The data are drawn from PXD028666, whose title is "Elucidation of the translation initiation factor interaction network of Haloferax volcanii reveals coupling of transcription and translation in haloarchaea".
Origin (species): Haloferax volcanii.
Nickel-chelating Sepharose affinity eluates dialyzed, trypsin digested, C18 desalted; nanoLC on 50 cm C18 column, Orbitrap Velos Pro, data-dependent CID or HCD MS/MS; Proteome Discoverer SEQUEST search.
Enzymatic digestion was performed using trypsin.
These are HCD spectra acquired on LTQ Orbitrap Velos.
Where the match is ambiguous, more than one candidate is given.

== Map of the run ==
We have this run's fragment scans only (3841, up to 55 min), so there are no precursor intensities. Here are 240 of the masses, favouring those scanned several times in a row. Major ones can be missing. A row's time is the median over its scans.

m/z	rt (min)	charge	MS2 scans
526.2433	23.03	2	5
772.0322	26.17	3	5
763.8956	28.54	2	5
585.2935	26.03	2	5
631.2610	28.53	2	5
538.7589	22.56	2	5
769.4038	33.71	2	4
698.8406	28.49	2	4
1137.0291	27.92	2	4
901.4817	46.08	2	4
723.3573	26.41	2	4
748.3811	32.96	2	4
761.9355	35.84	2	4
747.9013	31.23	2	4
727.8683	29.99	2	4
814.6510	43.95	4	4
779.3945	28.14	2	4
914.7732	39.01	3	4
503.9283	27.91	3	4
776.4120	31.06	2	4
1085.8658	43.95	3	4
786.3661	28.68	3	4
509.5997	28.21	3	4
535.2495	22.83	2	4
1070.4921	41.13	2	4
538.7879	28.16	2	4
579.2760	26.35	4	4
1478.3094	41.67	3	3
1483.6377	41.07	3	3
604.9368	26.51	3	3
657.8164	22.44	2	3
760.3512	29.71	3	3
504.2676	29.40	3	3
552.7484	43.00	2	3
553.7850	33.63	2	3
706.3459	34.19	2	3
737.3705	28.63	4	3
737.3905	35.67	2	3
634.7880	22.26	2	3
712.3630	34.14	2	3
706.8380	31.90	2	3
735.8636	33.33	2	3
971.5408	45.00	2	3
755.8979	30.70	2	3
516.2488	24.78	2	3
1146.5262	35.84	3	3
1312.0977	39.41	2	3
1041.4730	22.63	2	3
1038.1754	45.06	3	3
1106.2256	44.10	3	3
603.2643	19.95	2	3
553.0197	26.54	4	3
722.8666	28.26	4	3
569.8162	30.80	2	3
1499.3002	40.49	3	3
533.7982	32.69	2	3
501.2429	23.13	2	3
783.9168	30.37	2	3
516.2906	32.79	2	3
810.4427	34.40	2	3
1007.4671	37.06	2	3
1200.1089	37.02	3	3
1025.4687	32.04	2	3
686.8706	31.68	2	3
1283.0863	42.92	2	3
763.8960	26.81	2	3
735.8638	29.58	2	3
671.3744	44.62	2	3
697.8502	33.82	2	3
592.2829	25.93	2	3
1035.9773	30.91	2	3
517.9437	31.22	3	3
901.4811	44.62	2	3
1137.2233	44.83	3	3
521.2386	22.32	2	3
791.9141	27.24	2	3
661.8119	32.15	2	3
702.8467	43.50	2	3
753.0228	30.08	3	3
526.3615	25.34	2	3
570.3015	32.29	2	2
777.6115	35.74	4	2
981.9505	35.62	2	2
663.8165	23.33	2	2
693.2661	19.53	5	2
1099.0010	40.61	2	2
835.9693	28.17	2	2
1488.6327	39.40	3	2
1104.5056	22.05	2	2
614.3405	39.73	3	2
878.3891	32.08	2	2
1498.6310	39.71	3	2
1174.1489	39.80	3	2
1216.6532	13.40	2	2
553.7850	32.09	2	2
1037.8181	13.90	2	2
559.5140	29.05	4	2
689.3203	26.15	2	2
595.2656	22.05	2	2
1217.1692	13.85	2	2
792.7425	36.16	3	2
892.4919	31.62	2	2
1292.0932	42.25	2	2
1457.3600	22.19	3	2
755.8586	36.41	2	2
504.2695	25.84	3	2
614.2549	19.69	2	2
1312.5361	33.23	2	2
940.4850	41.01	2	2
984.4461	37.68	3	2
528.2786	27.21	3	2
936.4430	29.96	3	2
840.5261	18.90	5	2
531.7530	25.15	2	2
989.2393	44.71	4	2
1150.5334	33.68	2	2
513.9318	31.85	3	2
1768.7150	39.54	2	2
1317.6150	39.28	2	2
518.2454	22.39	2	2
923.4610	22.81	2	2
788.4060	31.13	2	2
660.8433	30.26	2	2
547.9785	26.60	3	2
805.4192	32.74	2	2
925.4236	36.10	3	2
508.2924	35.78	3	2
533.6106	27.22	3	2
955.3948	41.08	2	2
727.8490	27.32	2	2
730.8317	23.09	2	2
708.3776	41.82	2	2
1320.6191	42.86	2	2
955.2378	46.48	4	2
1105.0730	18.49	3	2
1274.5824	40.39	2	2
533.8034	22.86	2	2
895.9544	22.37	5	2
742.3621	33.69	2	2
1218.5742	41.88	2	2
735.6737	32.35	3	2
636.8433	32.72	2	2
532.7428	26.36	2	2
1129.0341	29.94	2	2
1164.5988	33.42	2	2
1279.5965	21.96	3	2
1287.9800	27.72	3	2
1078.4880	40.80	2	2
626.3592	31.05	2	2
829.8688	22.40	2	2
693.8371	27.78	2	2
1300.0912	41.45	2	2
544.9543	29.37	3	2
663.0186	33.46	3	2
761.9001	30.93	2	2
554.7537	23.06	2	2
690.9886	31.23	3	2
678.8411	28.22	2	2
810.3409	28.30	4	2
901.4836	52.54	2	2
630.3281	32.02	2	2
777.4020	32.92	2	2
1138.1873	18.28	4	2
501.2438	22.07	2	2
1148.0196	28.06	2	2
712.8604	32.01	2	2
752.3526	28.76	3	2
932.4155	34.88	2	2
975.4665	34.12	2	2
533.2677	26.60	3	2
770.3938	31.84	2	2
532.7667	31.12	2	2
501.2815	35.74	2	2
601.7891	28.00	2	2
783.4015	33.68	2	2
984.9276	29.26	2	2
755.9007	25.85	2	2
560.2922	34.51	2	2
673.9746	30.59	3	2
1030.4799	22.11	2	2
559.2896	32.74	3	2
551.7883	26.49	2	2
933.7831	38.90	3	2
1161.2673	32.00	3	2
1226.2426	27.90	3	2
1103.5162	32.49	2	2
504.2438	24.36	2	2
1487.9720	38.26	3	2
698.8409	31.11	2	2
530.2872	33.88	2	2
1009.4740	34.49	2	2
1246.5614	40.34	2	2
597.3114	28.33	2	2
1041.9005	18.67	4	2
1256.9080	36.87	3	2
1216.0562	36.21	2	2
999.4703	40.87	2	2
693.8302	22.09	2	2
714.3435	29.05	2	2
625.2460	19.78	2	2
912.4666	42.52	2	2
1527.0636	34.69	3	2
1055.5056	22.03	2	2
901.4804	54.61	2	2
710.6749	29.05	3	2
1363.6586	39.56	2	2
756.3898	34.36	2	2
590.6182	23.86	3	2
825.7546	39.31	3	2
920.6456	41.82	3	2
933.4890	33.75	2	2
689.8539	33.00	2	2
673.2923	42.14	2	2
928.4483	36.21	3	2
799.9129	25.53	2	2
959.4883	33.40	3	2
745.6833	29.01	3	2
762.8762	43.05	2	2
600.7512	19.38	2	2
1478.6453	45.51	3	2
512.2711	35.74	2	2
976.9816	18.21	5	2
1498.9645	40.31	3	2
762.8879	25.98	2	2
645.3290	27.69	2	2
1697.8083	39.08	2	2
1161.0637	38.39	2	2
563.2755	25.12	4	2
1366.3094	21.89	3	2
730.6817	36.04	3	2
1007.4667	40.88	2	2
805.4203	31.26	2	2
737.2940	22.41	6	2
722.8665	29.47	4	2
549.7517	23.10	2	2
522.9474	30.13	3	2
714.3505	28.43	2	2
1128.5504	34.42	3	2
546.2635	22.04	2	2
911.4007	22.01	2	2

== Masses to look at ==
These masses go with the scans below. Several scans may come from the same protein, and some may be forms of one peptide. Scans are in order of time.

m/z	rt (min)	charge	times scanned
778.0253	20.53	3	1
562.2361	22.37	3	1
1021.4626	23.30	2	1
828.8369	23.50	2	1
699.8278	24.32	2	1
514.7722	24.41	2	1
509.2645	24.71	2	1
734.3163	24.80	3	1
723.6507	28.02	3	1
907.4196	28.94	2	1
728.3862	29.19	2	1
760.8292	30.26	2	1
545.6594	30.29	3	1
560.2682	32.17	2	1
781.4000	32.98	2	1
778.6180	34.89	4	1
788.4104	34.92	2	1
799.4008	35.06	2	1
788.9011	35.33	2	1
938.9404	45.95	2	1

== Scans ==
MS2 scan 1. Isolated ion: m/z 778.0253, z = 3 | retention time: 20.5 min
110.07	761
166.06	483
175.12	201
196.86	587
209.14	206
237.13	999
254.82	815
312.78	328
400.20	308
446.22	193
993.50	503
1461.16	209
Sequence: VHYVNAGYM(ox)SHPM(ox)HIHNHR [0.60] or anything else [0.40]
From: Multicopper oxidase domain-containing protein (FQA18_08570, A0A558GBA0), if the peptide is right
Fragment assignments: b2+ at 237.13; Imm-H at 110.07; b3+ at 400.20; a2+ at 209.14; y1+ at 175.12

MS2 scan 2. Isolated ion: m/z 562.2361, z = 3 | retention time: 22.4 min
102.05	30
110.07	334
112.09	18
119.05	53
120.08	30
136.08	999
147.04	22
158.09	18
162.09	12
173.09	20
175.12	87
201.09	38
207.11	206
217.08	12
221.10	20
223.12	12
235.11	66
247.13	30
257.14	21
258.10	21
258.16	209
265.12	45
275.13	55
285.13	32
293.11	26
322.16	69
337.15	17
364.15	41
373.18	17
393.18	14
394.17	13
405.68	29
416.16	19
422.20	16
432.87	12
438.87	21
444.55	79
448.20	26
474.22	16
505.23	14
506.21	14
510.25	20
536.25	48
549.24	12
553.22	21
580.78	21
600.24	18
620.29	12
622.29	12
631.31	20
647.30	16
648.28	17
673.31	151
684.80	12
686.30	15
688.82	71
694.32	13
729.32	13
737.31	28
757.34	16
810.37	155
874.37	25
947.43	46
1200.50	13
Sequence: YAEYFHHHYDM(ox)R [0.99]
From: a variant or close relative of NAD-dependent epimerase/dehydratase family protein (JK351_11940, A0A8T5C4A5)
Fragment assignments: Imm-Y at 136.08; Imm-H at 110.07; y2-CH4SO+ at 258.16; a2+ at 207.11; y6-CH4SO+ at 810.37; y5-CH4SO+ at 673.31; y1+ at 175.12; y2+ at 322.16; b2+ at 235.11; int(HH) at 275.13; y4-CH4SO+ at 536.25; y7-CH4SO+ at 947.43; b3+ at 364.15; int(AE) at 201.09; int(FH) at 285.13; int(HH-CO) at 247.13; Imm-F at 120.08; Imm-E at 102.05; y5+ at 737.31; int(YFH) at 448.20; y6+ at 874.37; int(HHYD) at 553.22; int(FH-CO) at 257.14; int(AE-CO) at 173.09; int(HYD) at 416.16; Imm-R-NH3 at 112.09; y4+ at 600.24; y1-NH3+ at 158.09; y7-CH4SO++ at 474.22; y7++ at 506.21

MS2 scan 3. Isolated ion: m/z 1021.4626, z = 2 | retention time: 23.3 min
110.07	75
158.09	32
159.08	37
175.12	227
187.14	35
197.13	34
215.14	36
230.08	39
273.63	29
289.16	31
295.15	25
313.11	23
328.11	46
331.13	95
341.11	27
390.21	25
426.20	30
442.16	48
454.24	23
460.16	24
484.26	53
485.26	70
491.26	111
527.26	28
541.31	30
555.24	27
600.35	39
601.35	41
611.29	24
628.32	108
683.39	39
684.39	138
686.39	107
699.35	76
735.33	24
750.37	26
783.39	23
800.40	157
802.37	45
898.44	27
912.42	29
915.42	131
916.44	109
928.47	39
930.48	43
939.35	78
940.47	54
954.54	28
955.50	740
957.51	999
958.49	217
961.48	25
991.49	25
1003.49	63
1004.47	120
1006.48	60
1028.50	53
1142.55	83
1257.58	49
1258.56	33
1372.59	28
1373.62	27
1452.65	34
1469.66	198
Sequence: LTGGDEPDDNLDTAHTTNR [0.90]
From: Tubulin-like protein CetZ1 (cetZ1, D4GVD7)
Fragment assignments: y1+ at 175.12; y13+ at 1469.66; y7+ at 800.40; y8+ at 915.42; y4+ at 491.26; y5+ at 628.32; int(TGGD) at 331.13; y10+ at 1142.55; y6+ at 699.35; Imm-H at 110.07; y9+ at 1028.50; y11+ at 1257.58; int(PDDN) at 442.16; int(PDD) at 328.11; int(GGD) at 230.08; b2+ at 215.14; a2+ at 187.14; b2-H2O+ at 197.13; y13-NH3+ at 1452.65; y1-NH3+ at 158.09; y2+ at 289.16; b5-H2O+ at 426.20; y12+ at 1372.59; b6-H2O+ at 555.24; y3+ at 390.21; y13++ at 735.33; y5-NH3+ at 611.29

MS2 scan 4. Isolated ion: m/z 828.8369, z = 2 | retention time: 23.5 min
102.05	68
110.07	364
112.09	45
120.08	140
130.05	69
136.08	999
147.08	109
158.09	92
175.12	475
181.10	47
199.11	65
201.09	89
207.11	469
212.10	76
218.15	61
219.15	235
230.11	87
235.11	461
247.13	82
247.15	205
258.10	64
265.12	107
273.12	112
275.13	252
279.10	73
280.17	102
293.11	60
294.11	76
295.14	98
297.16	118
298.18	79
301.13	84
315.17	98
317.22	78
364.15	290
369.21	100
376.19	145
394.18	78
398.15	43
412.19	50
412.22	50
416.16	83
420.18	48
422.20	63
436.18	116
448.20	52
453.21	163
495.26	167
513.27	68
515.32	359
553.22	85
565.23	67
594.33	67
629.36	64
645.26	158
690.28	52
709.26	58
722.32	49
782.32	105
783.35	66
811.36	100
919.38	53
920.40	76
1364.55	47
Sequence: no reliable match

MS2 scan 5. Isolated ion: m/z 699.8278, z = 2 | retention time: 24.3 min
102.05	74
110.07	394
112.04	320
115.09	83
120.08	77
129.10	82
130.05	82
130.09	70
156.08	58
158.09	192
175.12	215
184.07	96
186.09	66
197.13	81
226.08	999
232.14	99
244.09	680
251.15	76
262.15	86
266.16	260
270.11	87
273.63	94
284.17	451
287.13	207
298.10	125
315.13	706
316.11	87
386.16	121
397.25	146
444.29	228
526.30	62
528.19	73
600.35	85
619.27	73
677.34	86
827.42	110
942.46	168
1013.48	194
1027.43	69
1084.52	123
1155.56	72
Sequence: (ac)-SNAAADEATELHK [0.99]
From: isopentenyl-diphosphate Delta-isomerase (JK351_03675, A0A8T5CWZ4)
Fragment assignments: b2-H2O+ at 226.08; b3+ at 315.13; b2+ at 244.09; y2+ at 284.17; Imm-H at 110.07; y2-H2O+ at 266.16; a3+ at 287.13; y9+ at 1013.48; int(NA-CO) at 158.09; y8+ at 942.46; y3+ at 397.25; b3-NH3+ at 298.10; y10+ at 1084.52; b4+ at 386.16; y7+ at 827.42; b1+ at 130.05; y1-H2O+ at 129.10; int(LH) at 251.15; a1+ at 102.05; y11+ at 1155.56; y1-NH3+ at 130.09; int(NA) at 186.09; y4+ at 526.30

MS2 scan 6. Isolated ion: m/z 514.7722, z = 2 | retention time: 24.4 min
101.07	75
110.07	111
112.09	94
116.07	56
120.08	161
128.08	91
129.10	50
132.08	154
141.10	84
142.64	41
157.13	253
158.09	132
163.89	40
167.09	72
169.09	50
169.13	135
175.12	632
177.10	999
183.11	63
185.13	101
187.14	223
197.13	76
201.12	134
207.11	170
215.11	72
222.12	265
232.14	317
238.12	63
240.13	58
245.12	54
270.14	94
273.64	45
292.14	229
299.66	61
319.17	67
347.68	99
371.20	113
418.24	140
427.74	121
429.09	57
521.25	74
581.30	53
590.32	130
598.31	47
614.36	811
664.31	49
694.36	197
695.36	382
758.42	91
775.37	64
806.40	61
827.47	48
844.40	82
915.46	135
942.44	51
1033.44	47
Sequence: IADDPVVSGR [0.75] or anything else [0.25]
Fragment assignments: y6+ at 614.36; y1+ at 175.12; y2+ at 232.14; a2+ at 157.13; y4+ at 418.24; y9+ at 915.46; y1-NH3+ at 158.09; b2+ at 185.13; Imm-R-NH3 at 112.09; y8+ at 844.40; y2-NH3+ at 215.11; y3+ at 319.17

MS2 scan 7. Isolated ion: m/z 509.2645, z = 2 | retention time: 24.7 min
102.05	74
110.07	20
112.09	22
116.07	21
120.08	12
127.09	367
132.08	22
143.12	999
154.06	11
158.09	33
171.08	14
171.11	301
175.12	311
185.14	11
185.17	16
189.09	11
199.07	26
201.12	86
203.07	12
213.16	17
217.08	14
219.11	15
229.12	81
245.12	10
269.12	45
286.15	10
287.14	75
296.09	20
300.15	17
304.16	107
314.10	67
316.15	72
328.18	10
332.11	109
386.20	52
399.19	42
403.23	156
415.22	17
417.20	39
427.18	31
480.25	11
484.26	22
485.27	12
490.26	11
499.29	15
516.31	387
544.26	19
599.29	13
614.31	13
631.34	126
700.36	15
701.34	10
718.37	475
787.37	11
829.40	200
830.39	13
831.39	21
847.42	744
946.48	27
Sequence: AVESDLVER [0.99]
From: Methylmalonyl Co-A mutase-associated GTPase MeaB (meaB, A0A558G8S4)
Fragment assignments: a2+ at 143.12; y7+ at 847.42; y6+ at 718.37; y4+ at 516.31; y1+ at 175.12; b2+ at 171.11; y7-H2O+ at 829.40; y3+ at 403.23; y5+ at 631.34; int(ESD) at 332.11; y2+ at 304.16; int(VE-CO) at 201.12; int(VE) at 229.12; y2-NH3+ at 287.14; Imm-E at 102.05; int(VES) at 316.15; int(ESD-H2O) at 314.10; y3-NH3+ at 386.20; y1-NH3+ at 158.09; y8+ at 946.48; int(ES-H2O) at 199.07; Imm-R-NH3 at 112.09; int(LV) at 213.16; int(SDLV) at 415.22; b3+ at 300.15; int(LV-CO) at 185.17; y6-H2O+ at 700.36; y4-NH3+ at 499.29; int(ES) at 217.08; y5-NH3+ at 614.31; y7-NH3+ at 830.39; int(SD) at 203.07; int(ES-CO) at 189.09; int(DLV) at 328.18; y2-H2O+ at 286.15

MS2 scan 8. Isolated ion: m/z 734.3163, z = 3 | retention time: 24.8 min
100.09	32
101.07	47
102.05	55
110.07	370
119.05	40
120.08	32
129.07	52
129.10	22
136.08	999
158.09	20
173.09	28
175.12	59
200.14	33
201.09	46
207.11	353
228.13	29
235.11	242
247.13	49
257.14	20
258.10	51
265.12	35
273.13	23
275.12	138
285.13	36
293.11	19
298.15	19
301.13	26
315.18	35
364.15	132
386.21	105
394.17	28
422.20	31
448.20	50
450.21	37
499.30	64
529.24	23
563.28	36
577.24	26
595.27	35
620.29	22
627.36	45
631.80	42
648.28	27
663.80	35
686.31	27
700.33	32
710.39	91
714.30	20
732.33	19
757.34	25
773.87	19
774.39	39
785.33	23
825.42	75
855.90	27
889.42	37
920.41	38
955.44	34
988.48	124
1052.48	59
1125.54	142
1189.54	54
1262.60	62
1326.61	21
Sequence: YAEYFHHHYDM(ox)QLAGM(ox)R [0.90]
From: NAD-dependent epimerase/dehydratase family protein (JK351_11940, A0A8T5C4A5)
Fragment assignments: Imm-Y at 136.08; Imm-H at 110.07; a2+ at 207.11; b2+ at 235.11; int(HH) at 275.12; b3+ at 364.15; y4-CH4SO+ at 386.21; y5-CH4SO+ at 499.30; y9-CH4SO+ at 1052.48; y1+ at 175.12; Imm-E at 102.05; y10-CH4SO+ at 1189.54; int(AG) at 129.07; int(YFH) at 448.20; int(HH-CO) at 247.13; Imm-Q at 101.07; int(AE) at 201.09; y6-CH4SO+ at 627.36; y7-CH4SO+ at 774.39; y8-CH4SO+ at 889.42; y4+ at 450.21; int(FH) at 285.13; int(EY-CO) at 265.12; y3-CH4SO+ at 315.18; Imm-F at 120.08; int(FHH) at 422.20; int(AE-CO) at 173.09; int(EYFH) at 577.24; int(HY) at 301.13; int(HY-CO) at 273.13; y11-CH4SO+ at 1326.61; int(FH-CO) at 257.14; y1-NH3+ at 158.09; int(EY) at 293.11

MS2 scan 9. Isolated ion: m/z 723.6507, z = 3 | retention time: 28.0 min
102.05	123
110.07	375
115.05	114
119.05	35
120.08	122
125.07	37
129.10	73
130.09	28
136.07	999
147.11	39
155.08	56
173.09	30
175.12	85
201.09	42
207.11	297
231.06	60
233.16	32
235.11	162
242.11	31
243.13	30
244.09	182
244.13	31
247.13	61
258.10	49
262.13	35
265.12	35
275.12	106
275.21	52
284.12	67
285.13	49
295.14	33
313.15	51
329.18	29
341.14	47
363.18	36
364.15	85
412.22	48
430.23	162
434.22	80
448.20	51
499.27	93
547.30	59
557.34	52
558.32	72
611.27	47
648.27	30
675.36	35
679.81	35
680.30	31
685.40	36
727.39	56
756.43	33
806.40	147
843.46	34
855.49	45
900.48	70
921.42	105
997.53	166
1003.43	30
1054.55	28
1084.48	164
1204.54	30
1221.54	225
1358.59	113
Compared with scan 8, the neutral mass is about 32.00 Da lighter. Shared peaks include that scan's b2+, b3+ and y1+.
Sequence: YAEYFHHHYDMQLAGMR [0.99]
From: NAD-dependent epimerase/dehydratase family protein (JK351_11940, A0A8T5C4A5)
Fragment assignments: Imm-Y at 136.07; Imm-H at 110.07; a2+ at 207.11; y10+ at 1221.54; y9+ at 1084.48; b2+ at 235.11; y7+ at 806.40; Imm-E at 102.05; Imm-F at 120.08; y11+ at 1358.59; int(HH) at 275.12; y8+ at 921.42; y1+ at 175.12; b3+ at 364.15; y4+ at 434.22; int(HH-CO) at 247.13; y5+ at 547.30; int(YFH) at 448.20; int(FH) at 285.13; y10++ at 611.27; int(AE) at 201.09; y3+ at 363.18; y6+ at 675.36; y11++ at 679.81; y16++ at 1003.43; int(AE-CO) at 173.09

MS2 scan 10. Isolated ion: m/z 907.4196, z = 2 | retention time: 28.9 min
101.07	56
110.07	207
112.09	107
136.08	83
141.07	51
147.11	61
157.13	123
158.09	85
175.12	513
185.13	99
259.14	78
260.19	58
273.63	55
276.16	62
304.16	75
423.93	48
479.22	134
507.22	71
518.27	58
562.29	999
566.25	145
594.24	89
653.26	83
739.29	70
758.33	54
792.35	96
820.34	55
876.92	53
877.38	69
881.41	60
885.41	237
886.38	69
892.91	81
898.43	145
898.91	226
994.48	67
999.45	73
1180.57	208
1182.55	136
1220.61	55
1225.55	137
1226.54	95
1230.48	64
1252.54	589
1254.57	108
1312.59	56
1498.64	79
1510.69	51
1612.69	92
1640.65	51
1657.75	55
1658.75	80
Sequence: IANGESPELFGDGTQTR with a sodium ion in place of a proton (+21.982 Da); the site is not settled [0.90]
From: NAD-dependent epimerase/dehydratase family protein (JK351_11940, A0A8T5C4A5)
Fragment assignments: y5+ at 562.29; b12+ at 1252.54; y1+ at 175.12; precursor-NH3++ at 898.91; precursor-H2O++ at 898.43; a6+ at 566.25; a5+ at 479.22; a2+ at 157.13; Imm-R-NH3 at 112.09; b2+ at 185.13; y15-NH3+ at 1612.69; b6+ at 594.24; y1-NH3+ at 158.09; y14-NH3+ at 1498.64; y2-NH3+ at 259.14; b5+ at 507.22; y9+ at 994.48; y2+ at 276.16; y8+ at 881.41; Imm-Q at 101.07; y11+ at 1220.61; b8+ at 820.34; y14++ at 758.33

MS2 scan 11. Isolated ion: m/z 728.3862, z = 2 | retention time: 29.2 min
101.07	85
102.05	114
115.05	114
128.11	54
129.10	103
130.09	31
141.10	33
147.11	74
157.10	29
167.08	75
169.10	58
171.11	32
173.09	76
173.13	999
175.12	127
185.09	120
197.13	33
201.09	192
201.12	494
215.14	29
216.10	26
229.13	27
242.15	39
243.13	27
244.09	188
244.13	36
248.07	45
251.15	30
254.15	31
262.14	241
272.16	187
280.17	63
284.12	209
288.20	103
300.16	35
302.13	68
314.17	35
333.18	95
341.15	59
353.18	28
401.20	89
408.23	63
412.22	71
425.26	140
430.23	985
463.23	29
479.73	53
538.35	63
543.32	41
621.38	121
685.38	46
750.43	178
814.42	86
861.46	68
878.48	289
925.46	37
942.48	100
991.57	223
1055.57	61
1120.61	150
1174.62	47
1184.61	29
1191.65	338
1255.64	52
Sequence: TVAELQEM(ox)IHLR [0.99]
From: Methylmalonyl Co-A mutase-associated GTPase MeaB (meaB, A0A558G8S4)
Fragment assignments: a2+ at 173.13; b2+ at 201.12; y10-CH4SO+ at 1191.65; y7-CH4SO+ at 878.48; y8-CH4SO+ at 991.57; b3+ at 272.16; y6-CH4SO+ at 750.43; y9-CH4SO+ at 1120.61; y3+ at 425.26; y1+ at 175.12; y5-CH4SO+ at 621.38; Imm-E at 102.05; y2+ at 288.20; y7+ at 942.48; b4+ at 401.20; y6+ at 814.42; Imm-Q at 101.07; y3-NH3+ at 408.23; y4+ at 538.35; y8+ at 1055.57; y10+ at 1255.64; y5+ at 685.38; y7-NH3+ at 925.46; int(AEL) at 314.17; int(VAE) at 300.16; b3-H2O+ at 254.15; y9+ at 1184.61; y7-NH3++ at 463.23

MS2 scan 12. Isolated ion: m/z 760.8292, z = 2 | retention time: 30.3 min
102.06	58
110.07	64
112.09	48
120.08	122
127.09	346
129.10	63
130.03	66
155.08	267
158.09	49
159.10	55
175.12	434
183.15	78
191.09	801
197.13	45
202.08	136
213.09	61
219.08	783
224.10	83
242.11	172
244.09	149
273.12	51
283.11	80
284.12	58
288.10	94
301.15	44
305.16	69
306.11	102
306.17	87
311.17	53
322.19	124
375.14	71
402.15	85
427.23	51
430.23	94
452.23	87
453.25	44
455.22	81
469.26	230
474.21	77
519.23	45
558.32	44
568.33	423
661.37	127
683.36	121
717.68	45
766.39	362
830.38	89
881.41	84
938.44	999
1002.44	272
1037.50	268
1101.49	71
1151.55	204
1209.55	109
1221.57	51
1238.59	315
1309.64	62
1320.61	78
Sequence: M(ox)ASNVGDM(ox)DVFFR [0.99]
From: Methylmalonyl Co-A mutase-associated GTPase MeaB (meaB, A0A558G8S4)
Fragment assignments: y8-CH4SO+ at 938.44; a2+ at 191.09; b2+ at 219.08; y1+ at 175.12; y4+ at 568.33; y6-CH4SO+ at 766.39; y11-CH4SO+ at 1238.59; y8+ at 1002.44; y9-CH4SO+ at 1037.50; b2-CH4SO+ at 155.08; y3+ at 469.26; y10-CH4SO+ at 1151.55; b3-CH4SO+ at 242.11; int(SN) at 202.08; y2+ at 322.19; Imm-F at 120.08; y5+ at 683.36; b3+ at 306.11; b3-H2O+ at 288.10; y6+ at 830.38; y3-NH3+ at 452.23; b4-H2O+ at 402.15; y7-CH4SO+ at 881.41; b5-CH4SO+ at 455.22; y2-NH3+ at 305.16; int(ASN) at 273.12; y1-NH3+ at 158.09; Imm-R-NH3 at 112.09; b5+ at 519.23; int(SNV) at 301.15

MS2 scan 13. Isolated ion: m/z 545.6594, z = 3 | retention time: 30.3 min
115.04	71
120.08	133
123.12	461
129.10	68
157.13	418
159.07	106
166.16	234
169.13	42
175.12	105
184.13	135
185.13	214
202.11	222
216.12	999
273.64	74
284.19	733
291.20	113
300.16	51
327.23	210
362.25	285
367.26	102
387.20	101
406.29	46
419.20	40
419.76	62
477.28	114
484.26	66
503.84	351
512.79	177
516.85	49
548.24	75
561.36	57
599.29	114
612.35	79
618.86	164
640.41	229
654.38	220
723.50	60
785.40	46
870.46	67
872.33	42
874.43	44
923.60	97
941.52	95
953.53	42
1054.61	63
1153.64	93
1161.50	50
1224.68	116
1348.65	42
Sequence: no reliable match

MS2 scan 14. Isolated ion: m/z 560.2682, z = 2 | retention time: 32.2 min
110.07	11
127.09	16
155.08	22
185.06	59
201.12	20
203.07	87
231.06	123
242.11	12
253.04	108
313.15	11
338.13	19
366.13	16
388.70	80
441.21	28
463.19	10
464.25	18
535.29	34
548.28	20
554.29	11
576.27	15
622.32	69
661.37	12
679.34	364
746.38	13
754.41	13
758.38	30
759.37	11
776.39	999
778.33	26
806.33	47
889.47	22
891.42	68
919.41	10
Sequence: unknown

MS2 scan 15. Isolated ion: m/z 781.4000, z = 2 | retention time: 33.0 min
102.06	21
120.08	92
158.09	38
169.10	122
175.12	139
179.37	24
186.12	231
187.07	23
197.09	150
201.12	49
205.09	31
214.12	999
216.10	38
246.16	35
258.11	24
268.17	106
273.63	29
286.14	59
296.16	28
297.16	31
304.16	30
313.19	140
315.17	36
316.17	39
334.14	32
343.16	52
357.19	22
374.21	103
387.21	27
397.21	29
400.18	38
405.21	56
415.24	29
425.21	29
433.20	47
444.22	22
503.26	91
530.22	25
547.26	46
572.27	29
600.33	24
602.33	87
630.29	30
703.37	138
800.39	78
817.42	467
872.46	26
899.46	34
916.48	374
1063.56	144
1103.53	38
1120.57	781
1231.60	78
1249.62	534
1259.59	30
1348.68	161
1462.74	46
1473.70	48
Sequence: VNVEGFVNTVEQAR [0.99]
From: a variant or close relative of NAD-dependent epimerase/dehydratase family protein (JK351_11940, A0A8T5C4A5)
Fragment assignments: b2+ at 214.12; y10+ at 1120.57; y11+ at 1249.62; y7+ at 817.42; y8+ at 916.48; a2+ at 186.12; y12+ at 1348.68; b2-NH3+ at 197.09; y9+ at 1063.56; b3+ at 313.19; y1+ at 175.12; y6+ at 703.37; y3+ at 374.21; Imm-F at 120.08; y4+ at 503.26; y5+ at 602.33; y7-NH3+ at 800.39; y11-H2O+ at 1231.60; int(VEG) at 286.14; int(NVE) at 343.16; int(TV) at 201.12; int(VEGF) at 433.20; y1-NH3+ at 158.09; int(NVEG) at 400.18; int(NT) at 216.10; int(VNT) at 315.17; y2+ at 246.16; y8-NH3+ at 899.46; int(EGF) at 334.14; int(GF) at 205.09; int(GFV) at 304.16; b3-NH3+ at 296.16; int(EQ) at 258.11; int(EG) at 187.07; y3-NH3+ at 357.19; Imm-E at 102.06

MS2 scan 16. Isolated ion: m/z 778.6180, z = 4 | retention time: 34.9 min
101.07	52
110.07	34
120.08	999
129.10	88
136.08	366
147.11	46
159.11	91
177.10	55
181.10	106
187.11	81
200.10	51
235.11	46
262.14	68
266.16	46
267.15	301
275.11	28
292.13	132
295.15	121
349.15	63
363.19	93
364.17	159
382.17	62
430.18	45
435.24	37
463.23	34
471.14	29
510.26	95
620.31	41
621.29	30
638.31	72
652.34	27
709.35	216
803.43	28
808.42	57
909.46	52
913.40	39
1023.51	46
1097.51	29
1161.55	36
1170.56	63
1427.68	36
Sequence: FFSVYQGFGGAEEHKGEFANTVAQFTDK [0.99]
From: NAD-dependent epimerase/dehydratase family protein (JK351_11940, A0A8T5C4A5)
Fragment assignments: Imm-F at 120.08; Imm-Y at 136.08; a2+ at 267.15; y6+ at 709.35; b3-H2O+ at 364.17; int(YQ) at 292.13; b2+ at 295.15; y4+ at 510.26; y3+ at 363.19; int(SV-CO) at 159.11; y1-H2O+ at 129.10; int(SV) at 187.11; y5+ at 638.31; y2+ at 262.14; int(YQG) at 349.15; y22++ at 1170.56; b3+ at 382.17; y7+ at 808.42; Imm-Q at 101.07; y8+ at 909.46; int(AQ) at 200.10; int(HK) at 266.16; int(FS) at 235.11; y9+ at 1023.51; y1+ at 147.11; y5-H2O+ at 620.31; y13+ at 1427.68; b11+ at 1161.55; Imm-H at 110.07; b4-H2O+ at 463.23; y5-NH3+ at 621.29

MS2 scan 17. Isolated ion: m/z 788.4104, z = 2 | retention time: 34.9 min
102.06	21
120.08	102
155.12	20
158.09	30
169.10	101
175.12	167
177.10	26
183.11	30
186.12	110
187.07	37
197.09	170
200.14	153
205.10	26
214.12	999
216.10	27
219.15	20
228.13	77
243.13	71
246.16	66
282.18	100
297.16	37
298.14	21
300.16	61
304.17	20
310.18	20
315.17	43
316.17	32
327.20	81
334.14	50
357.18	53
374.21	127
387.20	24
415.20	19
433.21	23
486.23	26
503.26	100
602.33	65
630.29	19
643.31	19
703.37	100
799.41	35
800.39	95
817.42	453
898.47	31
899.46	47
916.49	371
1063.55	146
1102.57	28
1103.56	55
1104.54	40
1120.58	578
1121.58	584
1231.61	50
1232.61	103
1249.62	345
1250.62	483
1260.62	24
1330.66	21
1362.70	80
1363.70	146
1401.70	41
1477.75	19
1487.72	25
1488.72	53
Sequence: VNIEGFVNTVEQAR [0.99]
From: NAD-dependent epimerase/dehydratase family protein (JK351_11940, A0A8T5C4A5)
Fragment assignments: b2+ at 214.12; y10+ isotope at 1121.58; y10+ at 1120.58; y11+ isotope at 1250.62; y7+ at 817.42; y8+ at 916.49; y11+ at 1249.62; b2-NH3+ at 197.09; y1+ at 175.12; int(NI-CO) at 200.14; y9+ at 1063.55; y3+ at 374.21; a2+ at 186.12; Imm-F at 120.08; y4+ at 503.26; y6+ at 703.37; y7-NH3+ at 800.39; b3+ at 327.20; y12+ at 1362.70; int(NI) at 228.13; int(IE) at 243.13; y2+ at 246.16; y5+ at 602.33; int(IEG) at 300.16; y10-NH3+ at 1103.56; int(NIE) at 357.18; int(EGF) at 334.14; y11-H2O+ at 1231.61; y8-NH3+ at 899.46; int(VNT) at 315.17; b13+ at 1401.70; int(VNT-H2O) at 297.16; int(EG) at 187.07; y7-H2O+ at 799.41; y8-H2O+ at 898.47; y1-NH3+ at 158.09; y10-H2O+ at 1102.57; int(NT) at 216.10; int(GF) at 205.10; y4-NH3+ at 486.23; int(GF-CO) at 177.10; int(EGFV) at 433.21; Imm-E at 102.06; b12+ at 1330.66; b3-NH3+ at 310.18; int(GFV) at 304.17; b6-NH3+ at 643.31

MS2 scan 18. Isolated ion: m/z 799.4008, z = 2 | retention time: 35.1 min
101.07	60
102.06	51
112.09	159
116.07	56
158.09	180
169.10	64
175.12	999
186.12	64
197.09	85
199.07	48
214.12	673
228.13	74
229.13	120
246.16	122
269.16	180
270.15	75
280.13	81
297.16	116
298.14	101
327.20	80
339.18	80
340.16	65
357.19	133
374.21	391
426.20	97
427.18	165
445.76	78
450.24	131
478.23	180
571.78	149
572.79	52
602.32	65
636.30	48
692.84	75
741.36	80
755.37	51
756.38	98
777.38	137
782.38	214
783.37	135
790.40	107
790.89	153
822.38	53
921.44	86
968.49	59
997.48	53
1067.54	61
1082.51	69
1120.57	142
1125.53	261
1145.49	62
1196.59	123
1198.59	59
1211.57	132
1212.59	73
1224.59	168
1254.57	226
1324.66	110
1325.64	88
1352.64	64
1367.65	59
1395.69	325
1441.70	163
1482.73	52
Compared with scan 17, this peptide measures about 21.98 Da heavier. Recurring here: scan 17's b2+, b3+, y1+, y2+, y3+, y5+ and y10+. Moved by the same mass: that scan's b12+ to 1352.64.
Sequence: VNIEGFVNTVEQAR plus a sodium ion in place of a proton (+21.982 Da), site not determined [0.90]
From: NAD-dependent epimerase/dehydratase family protein (JK351_11940, A0A8T5C4A5)
Fragment assignments: y1+ at 175.12; b2+ at 214.12; y3+ at 374.21; y11-NH3+ at 1254.57; y1-NH3+ at 158.09; b4+ at 478.23; b11+ at 1224.59; Imm-R-NH3 at 112.09; precursor-NH3++ at 790.89; y10+ at 1120.57; y3-NH3+ at 357.19; y8-NH3++ at 450.24; a11+ at 1196.59; y2+ at 246.16; y2-NH3+ at 229.13; a12+ at 1324.66; precursor-H2O++ at 790.40; b2-NH3+ at 197.09; b3+ at 327.20; y13-NH3++ at 741.36; y12++ at 692.84; int(NI) at 228.13; y5+ at 602.32; b12+ at 1352.64; a2+ at 186.12; Imm-Q at 101.07; y12-NH3+ at 1367.65; Imm-E at 102.06; y11++ at 636.30

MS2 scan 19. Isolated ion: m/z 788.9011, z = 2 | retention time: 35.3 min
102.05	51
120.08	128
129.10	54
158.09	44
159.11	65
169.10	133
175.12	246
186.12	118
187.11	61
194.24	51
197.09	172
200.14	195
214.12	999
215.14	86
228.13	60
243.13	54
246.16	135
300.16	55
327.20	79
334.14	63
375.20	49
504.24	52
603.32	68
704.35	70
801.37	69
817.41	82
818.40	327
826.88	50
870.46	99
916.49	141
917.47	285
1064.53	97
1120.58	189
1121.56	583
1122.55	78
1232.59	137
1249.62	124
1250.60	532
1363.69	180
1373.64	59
Compared with scan 17, the neutral mass is about 0.98 Da heavier. Recurring here: that scan's b2+, b3+, y1+ and y2+. Moved by the same mass: that scan's y3+ to 375.20, y4+ to 504.24, y5+ to 603.32, y6+ to 704.35, y7+ to 818.40.
Sequence: VNIEGFVNTVEQ(deam)AR [0.99]
From: NAD-dependent epimerase/dehydratase family protein (JK351_11940, A0A8T5C4A5)
Fragment assignments: b2+ at 214.12; y10+ at 1121.56; y11+ at 1250.60; y7+ at 818.40; y8+ at 917.47; y1+ at 175.12; int(NI-CO) at 200.14; y12+ at 1363.69; b2-NH3+ at 197.09; y11-H2O+ at 1232.59; y2+ at 246.16; Imm-F at 120.08; a2+ at 186.12; y9+ at 1064.53; int(IE-CO) at 215.14; b3+ at 327.20; y6+ at 704.35; y7-NH3+ at 801.37; y5+ at 603.32; int(EGF) at 334.14; int(NI) at 228.13; int(IEG) at 300.16; int(IE) at 243.13; y4+ at 504.24; Imm-E at 102.05; y3+ at 375.20; y1-NH3+ at 158.09

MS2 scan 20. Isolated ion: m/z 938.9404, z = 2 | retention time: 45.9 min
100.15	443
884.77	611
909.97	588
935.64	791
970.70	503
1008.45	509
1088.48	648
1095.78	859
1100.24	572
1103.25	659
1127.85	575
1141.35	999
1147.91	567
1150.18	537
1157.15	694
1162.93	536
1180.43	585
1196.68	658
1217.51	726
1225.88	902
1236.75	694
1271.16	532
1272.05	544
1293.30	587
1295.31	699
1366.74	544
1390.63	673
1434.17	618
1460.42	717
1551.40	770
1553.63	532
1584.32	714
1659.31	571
Sequence: none found

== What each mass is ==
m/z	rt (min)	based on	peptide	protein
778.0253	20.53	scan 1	VHYVNAGYM(ox)SHPM(ox)HIHNHR (uncertain)	Multicopper oxidase domain-containing protein (A0A558GBA0), if the peptide is right
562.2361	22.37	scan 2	YAEYFHHHYDM(ox)R	a variant or close relative of NAD-dependent epimerase/dehydratase family protein (A0A8T5C4A5)
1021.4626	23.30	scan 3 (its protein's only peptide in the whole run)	LTGGDEPDDNLDTAHTTNR	cetZ1 (rests on one peptide)
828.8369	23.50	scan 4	not assigned	-
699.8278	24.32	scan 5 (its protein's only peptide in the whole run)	(ac)-SNAAADEATELHK	isopentenyl-diphosphate Delta-isomerase (A0A8T5CWZ4) (rests on one peptide)
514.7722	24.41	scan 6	IADDPVVSGR (uncertain)	-
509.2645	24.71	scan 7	AVESDLVER	meaB
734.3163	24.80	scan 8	YAEYFHHHYDM(ox)QLAGM(ox)R	NAD-dependent epimerase/dehydratase family protein (A0A8T5C4A5)
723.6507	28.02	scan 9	YAEYFHHHYDMQLAGMR	NAD-dependent epimerase/dehydratase family protein (A0A8T5C4A5)
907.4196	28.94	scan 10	IANGESPELFGDGTQTR plus a sodium ion in place of a proton (+21.982 Da), site not determined	NAD-dependent epimerase/dehydratase family protein (A0A8T5C4A5)
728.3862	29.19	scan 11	TVAELQEM(ox)IHLR	meaB
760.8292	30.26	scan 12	M(ox)ASNVGDM(ox)DVFFR	meaB
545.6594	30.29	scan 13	not assigned	-
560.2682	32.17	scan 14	not assigned	-
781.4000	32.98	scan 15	VNVEGFVNTVEQAR	a variant or close relative of NAD-dependent epimerase/dehydratase family protein (A0A8T5C4A5)
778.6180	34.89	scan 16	FFSVYQGFGGAEEHKGEFANTVAQFTDK	NAD-dependent epimerase/dehydratase family protein (A0A8T5C4A5)
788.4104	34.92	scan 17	VNIEGFVNTVEQAR	NAD-dependent epimerase/dehydratase family protein (A0A8T5C4A5)
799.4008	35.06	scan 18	VNIEGFVNTVEQAR with a sodium ion in place of a proton (+21.982 Da); the site is not settled	NAD-dependent epimerase/dehydratase family protein (A0A8T5C4A5)
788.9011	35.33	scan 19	VNIEGFVNTVEQ(deam)AR	NAD-dependent epimerase/dehydratase family protein (A0A8T5C4A5)
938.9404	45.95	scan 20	not assigned	-

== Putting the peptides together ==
- Scans 2, 8, 9, 10, 15, 16, 17, 18 and 19: 6 peptides of NAD-dependent epimerase/dehydratase family protein (JK351_11940, A0A8T5C4A5) or of its close relatives.
- Scans 7, 11 and 12: 3 peptides of Methylmalonyl Co-A mutase-associated GTPase MeaB (meaB, A0A558G8S4). These scans cover residues 4-12, 103-115 and 205-216 of its 370 residues.